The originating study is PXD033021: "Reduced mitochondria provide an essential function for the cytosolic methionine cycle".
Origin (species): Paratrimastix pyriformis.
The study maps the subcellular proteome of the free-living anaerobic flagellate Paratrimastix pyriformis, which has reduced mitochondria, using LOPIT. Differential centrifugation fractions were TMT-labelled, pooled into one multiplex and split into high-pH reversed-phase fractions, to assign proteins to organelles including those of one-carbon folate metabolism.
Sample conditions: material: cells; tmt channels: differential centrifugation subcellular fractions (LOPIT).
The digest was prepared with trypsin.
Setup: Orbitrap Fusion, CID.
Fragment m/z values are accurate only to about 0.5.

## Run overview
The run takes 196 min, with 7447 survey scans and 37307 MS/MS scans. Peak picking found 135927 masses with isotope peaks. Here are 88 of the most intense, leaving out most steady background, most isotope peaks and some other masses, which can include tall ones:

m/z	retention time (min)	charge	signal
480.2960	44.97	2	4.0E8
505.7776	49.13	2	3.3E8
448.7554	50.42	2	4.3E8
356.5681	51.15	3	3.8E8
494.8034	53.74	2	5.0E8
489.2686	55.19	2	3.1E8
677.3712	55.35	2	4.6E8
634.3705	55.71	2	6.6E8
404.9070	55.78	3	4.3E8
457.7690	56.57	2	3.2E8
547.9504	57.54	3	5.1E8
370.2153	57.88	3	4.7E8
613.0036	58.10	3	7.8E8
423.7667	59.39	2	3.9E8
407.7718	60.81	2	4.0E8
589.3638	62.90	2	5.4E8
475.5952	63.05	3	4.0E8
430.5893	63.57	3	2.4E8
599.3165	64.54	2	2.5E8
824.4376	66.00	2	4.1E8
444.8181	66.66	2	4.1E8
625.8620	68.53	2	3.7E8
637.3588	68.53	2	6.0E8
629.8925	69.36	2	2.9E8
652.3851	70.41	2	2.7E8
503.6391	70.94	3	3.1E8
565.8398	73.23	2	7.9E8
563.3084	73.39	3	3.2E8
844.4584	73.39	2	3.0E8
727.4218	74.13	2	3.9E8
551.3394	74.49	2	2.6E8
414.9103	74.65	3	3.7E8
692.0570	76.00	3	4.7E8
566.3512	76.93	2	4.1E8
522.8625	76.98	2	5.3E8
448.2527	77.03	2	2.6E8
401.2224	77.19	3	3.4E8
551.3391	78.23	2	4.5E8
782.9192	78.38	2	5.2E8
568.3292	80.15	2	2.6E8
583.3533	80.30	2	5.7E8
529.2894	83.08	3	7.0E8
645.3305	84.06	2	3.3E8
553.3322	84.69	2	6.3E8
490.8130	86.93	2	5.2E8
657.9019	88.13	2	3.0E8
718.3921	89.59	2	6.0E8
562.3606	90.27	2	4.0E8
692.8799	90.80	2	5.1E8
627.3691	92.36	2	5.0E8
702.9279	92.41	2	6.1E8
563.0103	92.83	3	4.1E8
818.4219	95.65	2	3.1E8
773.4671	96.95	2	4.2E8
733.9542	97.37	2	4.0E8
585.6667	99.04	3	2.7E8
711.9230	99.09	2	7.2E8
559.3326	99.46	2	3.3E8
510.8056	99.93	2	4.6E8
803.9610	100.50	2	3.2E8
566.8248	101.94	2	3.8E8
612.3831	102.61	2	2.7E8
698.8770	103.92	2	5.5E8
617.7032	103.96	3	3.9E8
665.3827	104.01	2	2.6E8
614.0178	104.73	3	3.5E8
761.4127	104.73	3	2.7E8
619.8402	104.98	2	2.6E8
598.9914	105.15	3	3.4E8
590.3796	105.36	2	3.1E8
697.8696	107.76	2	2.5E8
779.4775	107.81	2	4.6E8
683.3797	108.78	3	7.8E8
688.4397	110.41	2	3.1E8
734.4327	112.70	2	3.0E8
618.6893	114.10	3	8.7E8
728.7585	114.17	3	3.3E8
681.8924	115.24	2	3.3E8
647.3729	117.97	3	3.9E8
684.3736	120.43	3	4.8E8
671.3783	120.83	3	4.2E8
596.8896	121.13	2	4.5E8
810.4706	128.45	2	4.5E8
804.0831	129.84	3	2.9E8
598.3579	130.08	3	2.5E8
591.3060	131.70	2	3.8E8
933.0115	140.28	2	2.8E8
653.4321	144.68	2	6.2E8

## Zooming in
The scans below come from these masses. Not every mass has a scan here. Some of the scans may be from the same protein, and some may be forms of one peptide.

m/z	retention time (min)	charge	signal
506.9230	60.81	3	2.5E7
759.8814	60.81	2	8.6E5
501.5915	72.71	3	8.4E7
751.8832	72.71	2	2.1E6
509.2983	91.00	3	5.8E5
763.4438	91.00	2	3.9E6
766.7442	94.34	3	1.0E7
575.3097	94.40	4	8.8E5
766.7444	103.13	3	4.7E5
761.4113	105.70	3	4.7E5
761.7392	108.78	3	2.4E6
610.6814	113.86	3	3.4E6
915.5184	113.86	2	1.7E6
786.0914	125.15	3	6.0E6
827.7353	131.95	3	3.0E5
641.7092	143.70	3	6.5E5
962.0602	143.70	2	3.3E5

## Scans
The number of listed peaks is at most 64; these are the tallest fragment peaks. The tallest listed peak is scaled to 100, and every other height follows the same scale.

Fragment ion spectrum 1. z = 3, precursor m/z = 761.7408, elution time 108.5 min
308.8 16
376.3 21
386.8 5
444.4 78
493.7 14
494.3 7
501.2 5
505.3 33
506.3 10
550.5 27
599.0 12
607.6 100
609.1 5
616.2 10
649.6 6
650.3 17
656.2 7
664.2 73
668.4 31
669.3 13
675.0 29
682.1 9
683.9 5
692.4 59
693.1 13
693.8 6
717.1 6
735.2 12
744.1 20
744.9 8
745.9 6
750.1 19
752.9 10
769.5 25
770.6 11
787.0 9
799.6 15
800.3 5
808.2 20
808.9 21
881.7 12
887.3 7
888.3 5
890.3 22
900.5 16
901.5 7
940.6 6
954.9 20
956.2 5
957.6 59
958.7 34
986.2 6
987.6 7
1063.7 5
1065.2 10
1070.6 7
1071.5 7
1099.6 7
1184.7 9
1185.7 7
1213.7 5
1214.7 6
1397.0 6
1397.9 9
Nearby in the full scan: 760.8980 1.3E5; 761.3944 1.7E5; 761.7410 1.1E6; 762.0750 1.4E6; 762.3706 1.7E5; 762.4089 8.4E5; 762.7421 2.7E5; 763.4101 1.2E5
Explained peaks: 376.3 -> y1 +K(+229.16) | 505.3 -> y2 +E | 668.4 -> y3 +Y | 769.5 -> y4 +T | 900.5 -> y5 +M | 957.6 -> y6 +G | 1070.6 -> y7 +I | 1184.7 -> y8 +N | 649.6 -> y9²⁺ +I | 501.2 -> b2 +(+229.16)-RD | 308.8 -> b3²⁺ +D | 386.8 -> b5²⁺ +GV | 444.4 -> b6²⁺ +N(+0.98) | 493.7 -> b7²⁺ +V | 1099.6 -> b8 +I | 550.5 -> b8²⁺ | 1213.7 -> b9 +N | 607.6 -> b9²⁺ | 664.2 -> b10²⁺ +I | 692.4 -> b11²⁺ +G | 890.3 -> b14²⁺ +MTY | 954.9 -> b15²⁺ +E | 799.6 -> b13-H2O²⁺ | 506.3 -> y2 13C | 669.3 -> y3 13C | 770.6 -> y4 13C | 901.5 -> y5 13C | 958.7 -> y6 13C | 1185.7 -> y8 13C
Suggested sequence: (+229.16)-RDDGVN(+0.98)VINIGMTYEK(+229.16)
ID confidence: near certain, 98%

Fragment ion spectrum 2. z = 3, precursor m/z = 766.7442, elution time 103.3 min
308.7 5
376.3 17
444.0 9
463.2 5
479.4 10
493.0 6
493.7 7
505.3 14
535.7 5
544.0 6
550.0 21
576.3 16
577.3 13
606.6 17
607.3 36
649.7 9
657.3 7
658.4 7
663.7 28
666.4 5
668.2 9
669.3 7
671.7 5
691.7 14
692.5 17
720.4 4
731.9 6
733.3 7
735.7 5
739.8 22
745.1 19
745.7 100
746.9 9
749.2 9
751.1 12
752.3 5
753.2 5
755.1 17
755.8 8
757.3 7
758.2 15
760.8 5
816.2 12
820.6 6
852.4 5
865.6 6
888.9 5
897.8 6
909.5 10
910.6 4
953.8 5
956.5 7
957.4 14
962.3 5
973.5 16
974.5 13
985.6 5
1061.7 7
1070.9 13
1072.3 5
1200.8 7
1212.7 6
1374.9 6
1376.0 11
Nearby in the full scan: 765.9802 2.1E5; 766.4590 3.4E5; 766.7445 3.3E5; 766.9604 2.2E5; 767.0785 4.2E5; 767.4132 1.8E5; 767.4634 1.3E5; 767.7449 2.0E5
Against scan 1, this peptide measures about 15.01 Da heavier. Shared peaks include scan 1's b3²⁺, b6²⁺, b9²⁺, y1, y2 and y3. Moved by the same mass, divided by the ion's charge: that scan's b14²⁺ to 897.8, b15²⁺ to 962.3, y9²⁺ to 657.3.
Explained peaks: 376.3 -> y1 +K(+229.16) | 505.3 -> y2 +E | 668.2 -> y3 +Y | 973.5 -> y6 +GM(+15.99)T | 544.0 -> y7²⁺ +I | 1200.8 -> y8 +N | 657.3 -> y9²⁺ +I | 308.7 -> b3²⁺ +(+229.16)-RDD | 444.0 -> b6²⁺ +GVN | 985.6 -> b7 +V | 550.0 -> b8²⁺ +I | 1212.7 -> b9 +N | 607.3 -> b9²⁺ | 663.7 -> b10²⁺ +I | 691.7 -> b11²⁺ +G | 816.2 -> b13²⁺ +M(+15.99)T | 897.8 -> b14²⁺ +Y | 962.3 -> b15²⁺ +E | 956.5 -> y6-NH3 | 755.1 -> y11-H2O²⁺ | 957.4 -> y15²⁺ or a7
Suggested sequence: (+229.16)-RDDGVNVINIGM(+15.99)TYEK(+229.16)
ID confidence: near certain, 99%

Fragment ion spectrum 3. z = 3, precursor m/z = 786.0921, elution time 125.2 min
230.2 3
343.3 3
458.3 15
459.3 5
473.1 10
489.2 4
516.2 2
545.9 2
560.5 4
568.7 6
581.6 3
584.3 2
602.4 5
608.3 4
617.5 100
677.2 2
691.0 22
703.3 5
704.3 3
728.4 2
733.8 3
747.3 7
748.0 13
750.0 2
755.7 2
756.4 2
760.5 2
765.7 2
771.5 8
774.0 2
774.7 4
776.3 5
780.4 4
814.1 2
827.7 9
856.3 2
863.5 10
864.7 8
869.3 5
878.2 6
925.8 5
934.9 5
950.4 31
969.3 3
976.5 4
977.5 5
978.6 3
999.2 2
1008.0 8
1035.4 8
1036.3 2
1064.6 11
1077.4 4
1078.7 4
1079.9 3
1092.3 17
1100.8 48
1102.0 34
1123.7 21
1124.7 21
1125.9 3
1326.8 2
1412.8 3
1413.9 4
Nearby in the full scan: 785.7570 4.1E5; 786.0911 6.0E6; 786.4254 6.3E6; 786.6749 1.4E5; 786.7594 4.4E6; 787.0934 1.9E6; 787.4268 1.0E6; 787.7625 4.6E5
Explained peaks: 602.4 -> y5 | 703.3 -> y6 +T | 863.5 -> y7 +C(+57.02) | 976.5 -> y8 +L | 1123.7 -> y9 +F | 1412.8 -> y12 +SSD | 771.5 -> y13²⁺ +E | 950.4 -> y14²⁺ +K(+229.16) | 343.3 -> b1 +(+229.16)-L | 458.3 -> b2 +D | 473.1 -> b4²⁺ +K(+229.16)E | 617.5 -> b7²⁺ +SSD | 691.0 -> b8²⁺ +F | 827.7 -> b10²⁺ +LC(+57.02) | 878.2 -> b11²⁺ +T | 1100.8 -> b6-H2O | 459.3 -> b2 13C
Suggested sequence: (+229.16)-LDK(+229.16)ESSDFLC(+57.02)TLSNIR
ID confidence: near certain, 99%

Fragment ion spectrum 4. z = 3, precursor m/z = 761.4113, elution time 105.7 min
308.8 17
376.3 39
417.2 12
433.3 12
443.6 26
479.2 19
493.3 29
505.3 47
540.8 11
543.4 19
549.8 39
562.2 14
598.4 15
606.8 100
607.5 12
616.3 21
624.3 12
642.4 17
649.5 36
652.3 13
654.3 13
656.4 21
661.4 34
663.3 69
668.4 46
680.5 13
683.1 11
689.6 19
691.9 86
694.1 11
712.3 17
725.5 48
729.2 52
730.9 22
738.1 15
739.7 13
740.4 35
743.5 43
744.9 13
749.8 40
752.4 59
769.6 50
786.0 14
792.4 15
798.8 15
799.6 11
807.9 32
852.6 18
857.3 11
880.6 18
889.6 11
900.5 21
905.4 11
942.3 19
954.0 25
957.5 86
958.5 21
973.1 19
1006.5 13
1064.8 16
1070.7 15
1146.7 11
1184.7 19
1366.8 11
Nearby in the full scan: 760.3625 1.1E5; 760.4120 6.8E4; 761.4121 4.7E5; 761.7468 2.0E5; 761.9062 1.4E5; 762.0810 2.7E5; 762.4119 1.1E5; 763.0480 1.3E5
Compared with scan 1, this peptide measures about 0.99 Da lighter. Recurring here: that scan's y1, y2, y3, y4, y5, y6, y8 and y9²⁺.
Explained peaks: 376.3 -> y1 +K(+229.16) | 505.3 -> y2 +E | 668.4 -> y3 +Y | 769.6 -> y4 +T | 900.5 -> y5 +M | 957.5 -> y6 +G | 1184.7 -> y8 +NI | 649.5 -> y9²⁺ +I | 616.3 -> b3 +(+229.16)-RDD | 308.8 -> b3²⁺ | 493.3 -> b7²⁺ | 549.8 -> b8²⁺ +I | 606.8 -> b9²⁺ +N | 663.3 -> b10²⁺ +I | 691.9 -> b11²⁺ +G | 807.9 -> b13²⁺ +MT | 889.6 -> b14²⁺ +Y | 954.0 -> b15²⁺ +E | 752.4 -> y4-NH3 | 656.4 -> b4-NH3 | 540.8 -> b8-H2O²⁺ | 654.3 -> b10-H2O²⁺ | 683.1 -> b11-H2O²⁺ | 880.6 -> b14-H2O²⁺ | 958.5 -> y6 13C
Suggested sequence: (+229.16)-RDDGVNVINIGMTYEK(+229.16)
ID confidence: near certain, 99%

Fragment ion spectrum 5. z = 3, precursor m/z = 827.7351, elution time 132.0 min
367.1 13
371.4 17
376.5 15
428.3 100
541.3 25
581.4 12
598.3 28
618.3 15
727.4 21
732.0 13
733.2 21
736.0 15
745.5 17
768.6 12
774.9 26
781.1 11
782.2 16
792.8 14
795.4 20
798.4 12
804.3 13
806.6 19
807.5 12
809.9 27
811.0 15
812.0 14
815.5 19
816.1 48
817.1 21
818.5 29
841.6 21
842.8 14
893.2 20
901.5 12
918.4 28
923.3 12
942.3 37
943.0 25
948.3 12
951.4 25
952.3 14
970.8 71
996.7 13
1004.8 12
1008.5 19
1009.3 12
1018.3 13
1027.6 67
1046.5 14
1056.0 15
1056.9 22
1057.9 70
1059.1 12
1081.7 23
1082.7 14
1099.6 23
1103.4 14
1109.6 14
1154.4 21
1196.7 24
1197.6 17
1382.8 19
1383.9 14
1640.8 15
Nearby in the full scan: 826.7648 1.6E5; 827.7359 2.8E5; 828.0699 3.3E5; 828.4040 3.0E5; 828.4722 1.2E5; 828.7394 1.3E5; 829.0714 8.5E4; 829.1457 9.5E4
Explained peaks: 371.4 -> y3 +PVR | 428.3 -> y4 +G | 541.3 -> y5 +L | 598.3 -> y6 +G | 727.4 -> y7 +E | 841.6 -> y8 +N | 1099.6 -> y10 +EE | 618.3 -> b4 | 733.2 -> b5 +D | 804.3 -> b6 +A | 918.4 -> b7 +N | 1081.7 -> b8 +Y | 1196.7 -> b9 +D | 1382.8 -> b10 +W | 1640.8 -> b12 +EE | 942.3 -> b14²⁺ +NE | 1027.6 -> b16²⁺ +GL | 1056.0 -> b17²⁺ +G | 1154.4 -> b19²⁺ +PV | 581.4 -> y6-NH3 | 901.5 -> b7-NH3 | 970.8 -> b15²⁺ or y9 | 842.8 -> y8 13C | 1082.7 -> b8 13C | 1197.6 -> b9 13C | 1383.9 -> b10 13C
Suggested sequence: (+229.16)-GAFLDANYDWEENEGLGPVR
ID confidence: near certain, 99%

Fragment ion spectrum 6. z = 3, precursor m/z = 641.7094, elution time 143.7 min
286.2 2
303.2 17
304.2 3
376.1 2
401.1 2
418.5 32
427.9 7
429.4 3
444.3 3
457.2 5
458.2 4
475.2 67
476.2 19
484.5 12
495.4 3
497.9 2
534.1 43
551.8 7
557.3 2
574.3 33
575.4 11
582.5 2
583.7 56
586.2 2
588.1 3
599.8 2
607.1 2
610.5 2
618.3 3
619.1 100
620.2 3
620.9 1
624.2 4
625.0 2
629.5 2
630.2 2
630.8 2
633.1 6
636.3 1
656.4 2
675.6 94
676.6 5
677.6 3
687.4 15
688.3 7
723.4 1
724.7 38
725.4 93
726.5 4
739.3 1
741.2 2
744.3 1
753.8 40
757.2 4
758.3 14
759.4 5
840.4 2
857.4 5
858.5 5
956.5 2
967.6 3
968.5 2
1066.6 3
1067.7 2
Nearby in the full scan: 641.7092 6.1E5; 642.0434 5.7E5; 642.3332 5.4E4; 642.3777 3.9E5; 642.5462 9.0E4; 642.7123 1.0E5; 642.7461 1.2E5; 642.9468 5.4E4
Explained peaks: 303.2 -> y2 +QR | 475.2 -> y4 +GD | 574.3 -> y5 +V | 687.4 -> y6 +L | 758.3 -> y7 +A | 857.4 -> y8 +V | 429.4 -> y8²⁺ | 956.5 -> y9 +V | 444.3 -> b2 +(+229.16)-TL | 656.4 -> b4 +PD | 967.6 -> b7 +TPL | 484.5 -> b7²⁺ | 1066.6 -> b8 +V | 534.1 -> b8²⁺ | 619.1 -> b10²⁺ +VA | 675.6 -> b11²⁺ +L | 725.4 -> b12²⁺ +V | 753.8 -> b13²⁺ +G | 401.1 -> y3-NH3 | 457.2 -> y4-H2O | 583.7 -> b9²⁺ or y11²⁺ | 476.2 -> y4 13C | 575.4 -> y5 13C | 688.3 -> y6 13C | 759.4 -> y7 13C | 968.5 -> b7 13C | 1067.7 -> b8 13C
Suggested sequence: (+229.16)-TLPDTPLVVALVGDQR
ID confidence: near certain, 99%

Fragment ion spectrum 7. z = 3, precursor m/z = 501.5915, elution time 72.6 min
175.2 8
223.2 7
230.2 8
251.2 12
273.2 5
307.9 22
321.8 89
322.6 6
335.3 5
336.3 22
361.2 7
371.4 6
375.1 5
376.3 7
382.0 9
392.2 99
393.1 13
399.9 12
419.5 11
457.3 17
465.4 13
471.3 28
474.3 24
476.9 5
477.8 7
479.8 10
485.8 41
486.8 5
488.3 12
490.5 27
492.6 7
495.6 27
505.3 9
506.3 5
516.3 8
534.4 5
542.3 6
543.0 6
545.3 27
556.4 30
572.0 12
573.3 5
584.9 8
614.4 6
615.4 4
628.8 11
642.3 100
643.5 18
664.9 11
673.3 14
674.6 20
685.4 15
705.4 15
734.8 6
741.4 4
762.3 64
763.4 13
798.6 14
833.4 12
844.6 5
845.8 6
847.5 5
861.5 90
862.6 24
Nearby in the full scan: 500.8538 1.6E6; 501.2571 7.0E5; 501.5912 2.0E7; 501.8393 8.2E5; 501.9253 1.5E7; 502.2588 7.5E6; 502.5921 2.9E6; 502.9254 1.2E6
Explained peaks: 175.2 -> y1 +R | 335.3 -> y2 +C(+57.02) | 392.2 -> y3 +G | 505.3 -> y4 +L | 642.3 -> y5 +H | 321.8 -> y5²⁺ | 741.4 -> y6 +V | 371.4 -> y6²⁺ | 399.9 -> y7²⁺ +G | 479.8 -> y8²⁺ +C(+57.02) | 572.0 -> y10²⁺ +LA | 361.2 -> b1 +(+229.16)-M | 474.3 -> b2 +L | 545.3 -> b3 +A | 705.4 -> b4 +C(+57.02) | 762.3 -> b5 +G | 861.5 -> b6 +V | 556.4 -> b8²⁺ +HL | 584.9 -> b9²⁺ +G | 664.9 -> b10²⁺ +C(+57.02) | 375.1 -> y3-NH3 | 488.3 -> y4-NH3 | 495.6 -> precursor-H2O³⁺ | 393.1 -> y3 13C | 763.4 -> b5 13C | 862.6 -> b6 13C
Suggested sequence: (+229.16)-MLAC(+57.02)GVHLGC(+57.02)R
ID confidence: near certain, 99%

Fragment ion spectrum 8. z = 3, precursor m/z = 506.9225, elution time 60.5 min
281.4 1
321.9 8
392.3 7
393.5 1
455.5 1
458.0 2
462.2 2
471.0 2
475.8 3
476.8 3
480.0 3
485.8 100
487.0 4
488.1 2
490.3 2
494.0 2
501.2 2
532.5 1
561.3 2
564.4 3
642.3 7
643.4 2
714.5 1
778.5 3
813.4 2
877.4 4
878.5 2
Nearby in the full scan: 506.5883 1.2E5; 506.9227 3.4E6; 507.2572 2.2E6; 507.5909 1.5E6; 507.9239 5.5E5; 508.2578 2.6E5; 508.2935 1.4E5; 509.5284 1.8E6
Compared with scan 7, the neutral mass is about 15.99 Da heavier. The peaks in common include scan 7's y3, y5, y5²⁺ and y8²⁺. Shifted by that mass, divided by the ion's charge: scan 7's b5 to 778.5, b6 to 877.4, b8²⁺ to 564.4.
Explained peaks: 392.3 -> y3 +GC(+57.02)R | 642.3 -> y5 +HL | 321.9 -> y5²⁺ | 480.0 -> y8²⁺ +C(+57.02)GV | 778.5 -> b5 | 877.4 -> b6 +V | 564.4 -> b8²⁺ +HL | 643.4 -> y5 13C | 878.5 -> b6 13C
Suggested sequence: (+229.16)-M(+15.99)LAC(+57.02)GVHLGC(+57.02)R
ID confidence: near certain, 99%

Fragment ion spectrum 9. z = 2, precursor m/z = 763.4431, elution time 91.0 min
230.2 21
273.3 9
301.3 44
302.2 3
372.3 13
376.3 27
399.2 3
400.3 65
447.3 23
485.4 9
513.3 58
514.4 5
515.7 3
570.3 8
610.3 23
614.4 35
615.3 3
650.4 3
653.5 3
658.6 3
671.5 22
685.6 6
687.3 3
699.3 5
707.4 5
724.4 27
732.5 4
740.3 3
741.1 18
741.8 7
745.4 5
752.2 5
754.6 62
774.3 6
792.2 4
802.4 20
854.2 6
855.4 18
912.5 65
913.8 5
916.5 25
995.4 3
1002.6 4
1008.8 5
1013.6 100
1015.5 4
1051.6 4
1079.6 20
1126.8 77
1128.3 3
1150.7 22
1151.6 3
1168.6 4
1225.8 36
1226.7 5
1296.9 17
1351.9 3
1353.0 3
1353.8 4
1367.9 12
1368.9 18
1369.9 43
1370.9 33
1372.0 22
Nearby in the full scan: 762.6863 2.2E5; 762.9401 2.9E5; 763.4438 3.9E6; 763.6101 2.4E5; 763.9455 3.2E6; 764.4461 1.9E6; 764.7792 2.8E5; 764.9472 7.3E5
Explained peaks: 376.3 -> y1 +K(+229.16) | 447.3 -> y2 +A | 610.3 -> y3 +Y | 724.4 -> y4 +N | 855.4 -> y5 +M | 912.5 -> y6 +G | 1013.6 -> y7 +T | 1126.8 -> y8 +I | 1225.8 -> y9 +V | 301.3 -> b1 +(+229.16)-A | 400.3 -> b2 +V | 513.3 -> b3 +I | 614.4 -> b4 +T | 671.5 -> b5 +G | 802.4 -> b6 +M | 916.5 -> b7 +N | 1079.6 -> b8 +Y | 1150.7 -> b9 +A | 707.4 -> y4-NH3 | 995.4 -> y7-H2O | 653.5 -> b5-H2O | 273.3 -> a1 | 372.3 -> a2 | 485.4 -> a3 | 1051.6 -> a8 | 754.6 -> precursor-H2O²⁺ | 514.4 -> b3 13C | 615.3 -> b4 13C | 1151.6 -> b9 13C | 1226.7 -> y9 13C
Suggested sequence: (+229.16)-AVITGMNYAK(+229.16)
ID confidence: near certain, 99%

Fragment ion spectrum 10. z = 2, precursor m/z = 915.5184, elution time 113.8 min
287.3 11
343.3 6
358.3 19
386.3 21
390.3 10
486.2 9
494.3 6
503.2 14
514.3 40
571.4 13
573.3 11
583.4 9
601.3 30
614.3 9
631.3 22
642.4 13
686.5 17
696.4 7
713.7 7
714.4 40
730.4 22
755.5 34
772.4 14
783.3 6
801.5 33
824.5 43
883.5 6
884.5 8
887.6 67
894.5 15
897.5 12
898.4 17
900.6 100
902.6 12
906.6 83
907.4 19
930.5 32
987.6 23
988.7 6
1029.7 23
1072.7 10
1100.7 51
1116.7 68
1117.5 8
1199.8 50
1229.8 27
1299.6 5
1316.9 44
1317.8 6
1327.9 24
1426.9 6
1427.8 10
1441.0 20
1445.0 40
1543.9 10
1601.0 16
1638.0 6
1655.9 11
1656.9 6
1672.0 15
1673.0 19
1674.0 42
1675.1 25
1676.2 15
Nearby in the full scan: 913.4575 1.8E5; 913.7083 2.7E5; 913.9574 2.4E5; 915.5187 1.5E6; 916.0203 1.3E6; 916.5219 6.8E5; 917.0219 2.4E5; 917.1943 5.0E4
Explained peaks: 390.3 -> y3 +SQR | 503.2 -> y4 +L | 631.3 -> y5 +Q | 730.4 -> y6 +V | 900.6 -> y8 +GL | 1029.7 -> y9 +E | 1116.7 -> y10 +S | 1229.8 -> y11 +L | 1316.9 -> y12 +S | 1445.0 -> y13 +Q | 1543.9 -> y14 +V | 772.4 -> y14²⁺ | 287.3 -> b1 +(+229.16)-G | 386.3 -> b2 +V | 514.3 -> b3 +Q | 601.3 -> b4 +S | 714.4 -> b5 +L | 801.5 -> b6 +S | 930.5 -> b7 +E | 987.6 -> b8 +G | 1100.7 -> b9 +L | 1199.8 -> b10 +V | 1327.9 -> b11 +Q | 1441.0 -> b12 +L | 1655.9 -> b14 +SQ | 883.5 -> y8-NH3 | 1426.9 -> y13-H2O | 1427.8 -> y13-NH3 | 583.4 -> b4-H2O | 696.4 -> b5-H2O | 1638.0 -> b14-H2O | 358.3 -> a2 | 573.3 -> a4 | 686.5 -> a5 | 902.6 -> a7 | 1072.7 -> a9 | 906.6 -> precursor-H2O²⁺ | 988.7 -> b8 13C | 1117.5 -> y10 13C | 1317.8 -> y12 13C | 1656.9 -> b14 13C
Suggested sequence: (+229.16)-GVQSLSEGLVQLSQR
ID confidence: near certain, 99%

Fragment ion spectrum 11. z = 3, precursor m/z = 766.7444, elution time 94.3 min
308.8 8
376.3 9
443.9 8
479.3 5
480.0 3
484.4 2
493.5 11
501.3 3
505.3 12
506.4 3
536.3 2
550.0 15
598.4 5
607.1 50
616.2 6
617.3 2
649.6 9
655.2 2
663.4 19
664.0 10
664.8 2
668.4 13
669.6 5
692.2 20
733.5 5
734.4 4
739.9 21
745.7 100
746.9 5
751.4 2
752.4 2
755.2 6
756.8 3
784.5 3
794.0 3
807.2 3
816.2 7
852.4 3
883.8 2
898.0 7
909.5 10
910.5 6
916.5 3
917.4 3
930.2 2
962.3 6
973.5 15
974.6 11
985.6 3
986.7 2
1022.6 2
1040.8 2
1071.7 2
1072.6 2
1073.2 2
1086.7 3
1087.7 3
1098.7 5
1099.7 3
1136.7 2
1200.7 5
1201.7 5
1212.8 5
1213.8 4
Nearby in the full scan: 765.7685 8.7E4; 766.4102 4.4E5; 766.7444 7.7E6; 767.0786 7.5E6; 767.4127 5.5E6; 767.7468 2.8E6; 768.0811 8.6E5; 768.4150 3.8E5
Same precursor as scan 2, but 9 min earlier. The peaks in common include that scan's b10²⁺, b11²⁺, b13²⁺, y1, y2, y3, y6 and y8.
Explained peaks: 376.3 -> y1 +K(+229.16) | 505.3 -> y2 +E | 668.4 -> y3 +Y | 916.5 -> y5 +M(+15.99)T | 973.5 -> y6 +G | 1086.7 -> y7 +I | 1200.7 -> y8 +N | 501.3 -> b2 +(+229.16)-RD | 616.2 -> b3 +D | 308.8 -> b3²⁺ | 985.6 -> b7 | 493.5 -> b7²⁺ | 1098.7 -> b8 +I | 550.0 -> b8²⁺ | 1212.8 -> b9 +N | 607.1 -> b9²⁺ | 663.4 -> b10²⁺ +I | 692.2 -> b11²⁺ +G | 816.2 -> b13²⁺ +M(+15.99)T | 752.4 -> y4-NH3 | 506.4 -> y2 13C | 617.3 -> b3 13C | 669.6 -> y3 13C | 974.6 -> y6 13C | 986.7 -> b7 13C | 1099.7 -> b8 13C | 1213.8 -> b9 13C
Suggested sequence: (+229.16)-RDDGVNVINIGM(+15.99)TYEK(+229.16)
ID confidence: near certain, 99%

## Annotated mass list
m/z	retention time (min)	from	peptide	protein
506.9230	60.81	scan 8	(+229.16)-M(+15.99)LAC(+57.02)GVHLGC(+57.02)R	Small ribosomal subunit protein uS2 (A0ABQ8UFG5)
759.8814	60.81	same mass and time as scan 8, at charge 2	(+229.16)-M(+15.99)LAC(+57.02)GVHLGC(+57.02)R	Small ribosomal subunit protein uS2 (A0ABQ8UFG5)
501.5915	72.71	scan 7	(+229.16)-MLAC(+57.02)GVHLGC(+57.02)R	Small ribosomal subunit protein uS2 (A0ABQ8UFG5)
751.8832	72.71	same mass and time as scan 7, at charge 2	(+229.16)-MLAC(+57.02)GVHLGC(+57.02)R	Small ribosomal subunit protein uS2 (A0ABQ8UFG5)
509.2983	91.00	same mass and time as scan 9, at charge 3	(+229.16)-AVITGMNYAK(+229.16)	Small ribosomal subunit protein uS2 (A0ABQ8UFG5)
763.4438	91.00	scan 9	(+229.16)-AVITGMNYAK(+229.16)	Small ribosomal subunit protein uS2 (A0ABQ8UFG5)
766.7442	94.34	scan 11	(+229.16)-RDDGVNVINIGM(+15.99)TYEK(+229.16)	Small ribosomal subunit protein uS2 (A0ABQ8UFG5)
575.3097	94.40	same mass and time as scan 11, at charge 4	(+229.16)-RDDGVNVINIGM(+15.99)TYEK(+229.16)	Small ribosomal subunit protein uS2 (A0ABQ8UFG5)
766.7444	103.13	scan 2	(+229.16)-RDDGVNVINIGM(+15.99)TYEK(+229.16)	Small ribosomal subunit protein uS2 (A0ABQ8UFG5)
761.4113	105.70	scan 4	(+229.16)-RDDGVNVINIGMTYEK(+229.16)	Small ribosomal subunit protein uS2 (A0ABQ8UFG5)
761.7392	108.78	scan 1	(+229.16)-RDDGVN(+0.98)VINIGMTYEK(+229.16)	Small ribosomal subunit protein uS2 (A0ABQ8UFG5)
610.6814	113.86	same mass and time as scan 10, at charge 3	(+229.16)-GVQSLSEGLVQLSQR	Small ribosomal subunit protein uS2 (A0ABQ8UFG5)
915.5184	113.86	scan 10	(+229.16)-GVQSLSEGLVQLSQR	Small ribosomal subunit protein uS2 (A0ABQ8UFG5)
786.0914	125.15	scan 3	(+229.16)-LDK(+229.16)ESSDFLC(+57.02)TLSNIR	Small ribosomal subunit protein uS2 (A0ABQ8UFG5)
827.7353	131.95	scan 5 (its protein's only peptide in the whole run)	(+229.16)-GAFLDANYDWEENEGLGPVR	Tandem-95 repeat protein (A0ABQ8UGV0) (rests on one peptide)
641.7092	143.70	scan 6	(+229.16)-TLPDTPLVVALVGDQR	Small ribosomal subunit protein uS2 (A0ABQ8UFG5)
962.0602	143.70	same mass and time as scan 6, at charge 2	(+229.16)-TLPDTPLVVALVGDQR	Small ribosomal subunit protein uS2 (A0ABQ8UFG5)

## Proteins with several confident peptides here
- Scans 1, 2, 3, 4, 6, 7, 8, 9, 10 and 11: 6 peptides of Small ribosomal subunit protein uS2 (PAPYR_6278, A0ABQ8UFG5). These scans cover residues 114-129, 151-181, 236-245, 329-339 and 353-368 of its 589 residues.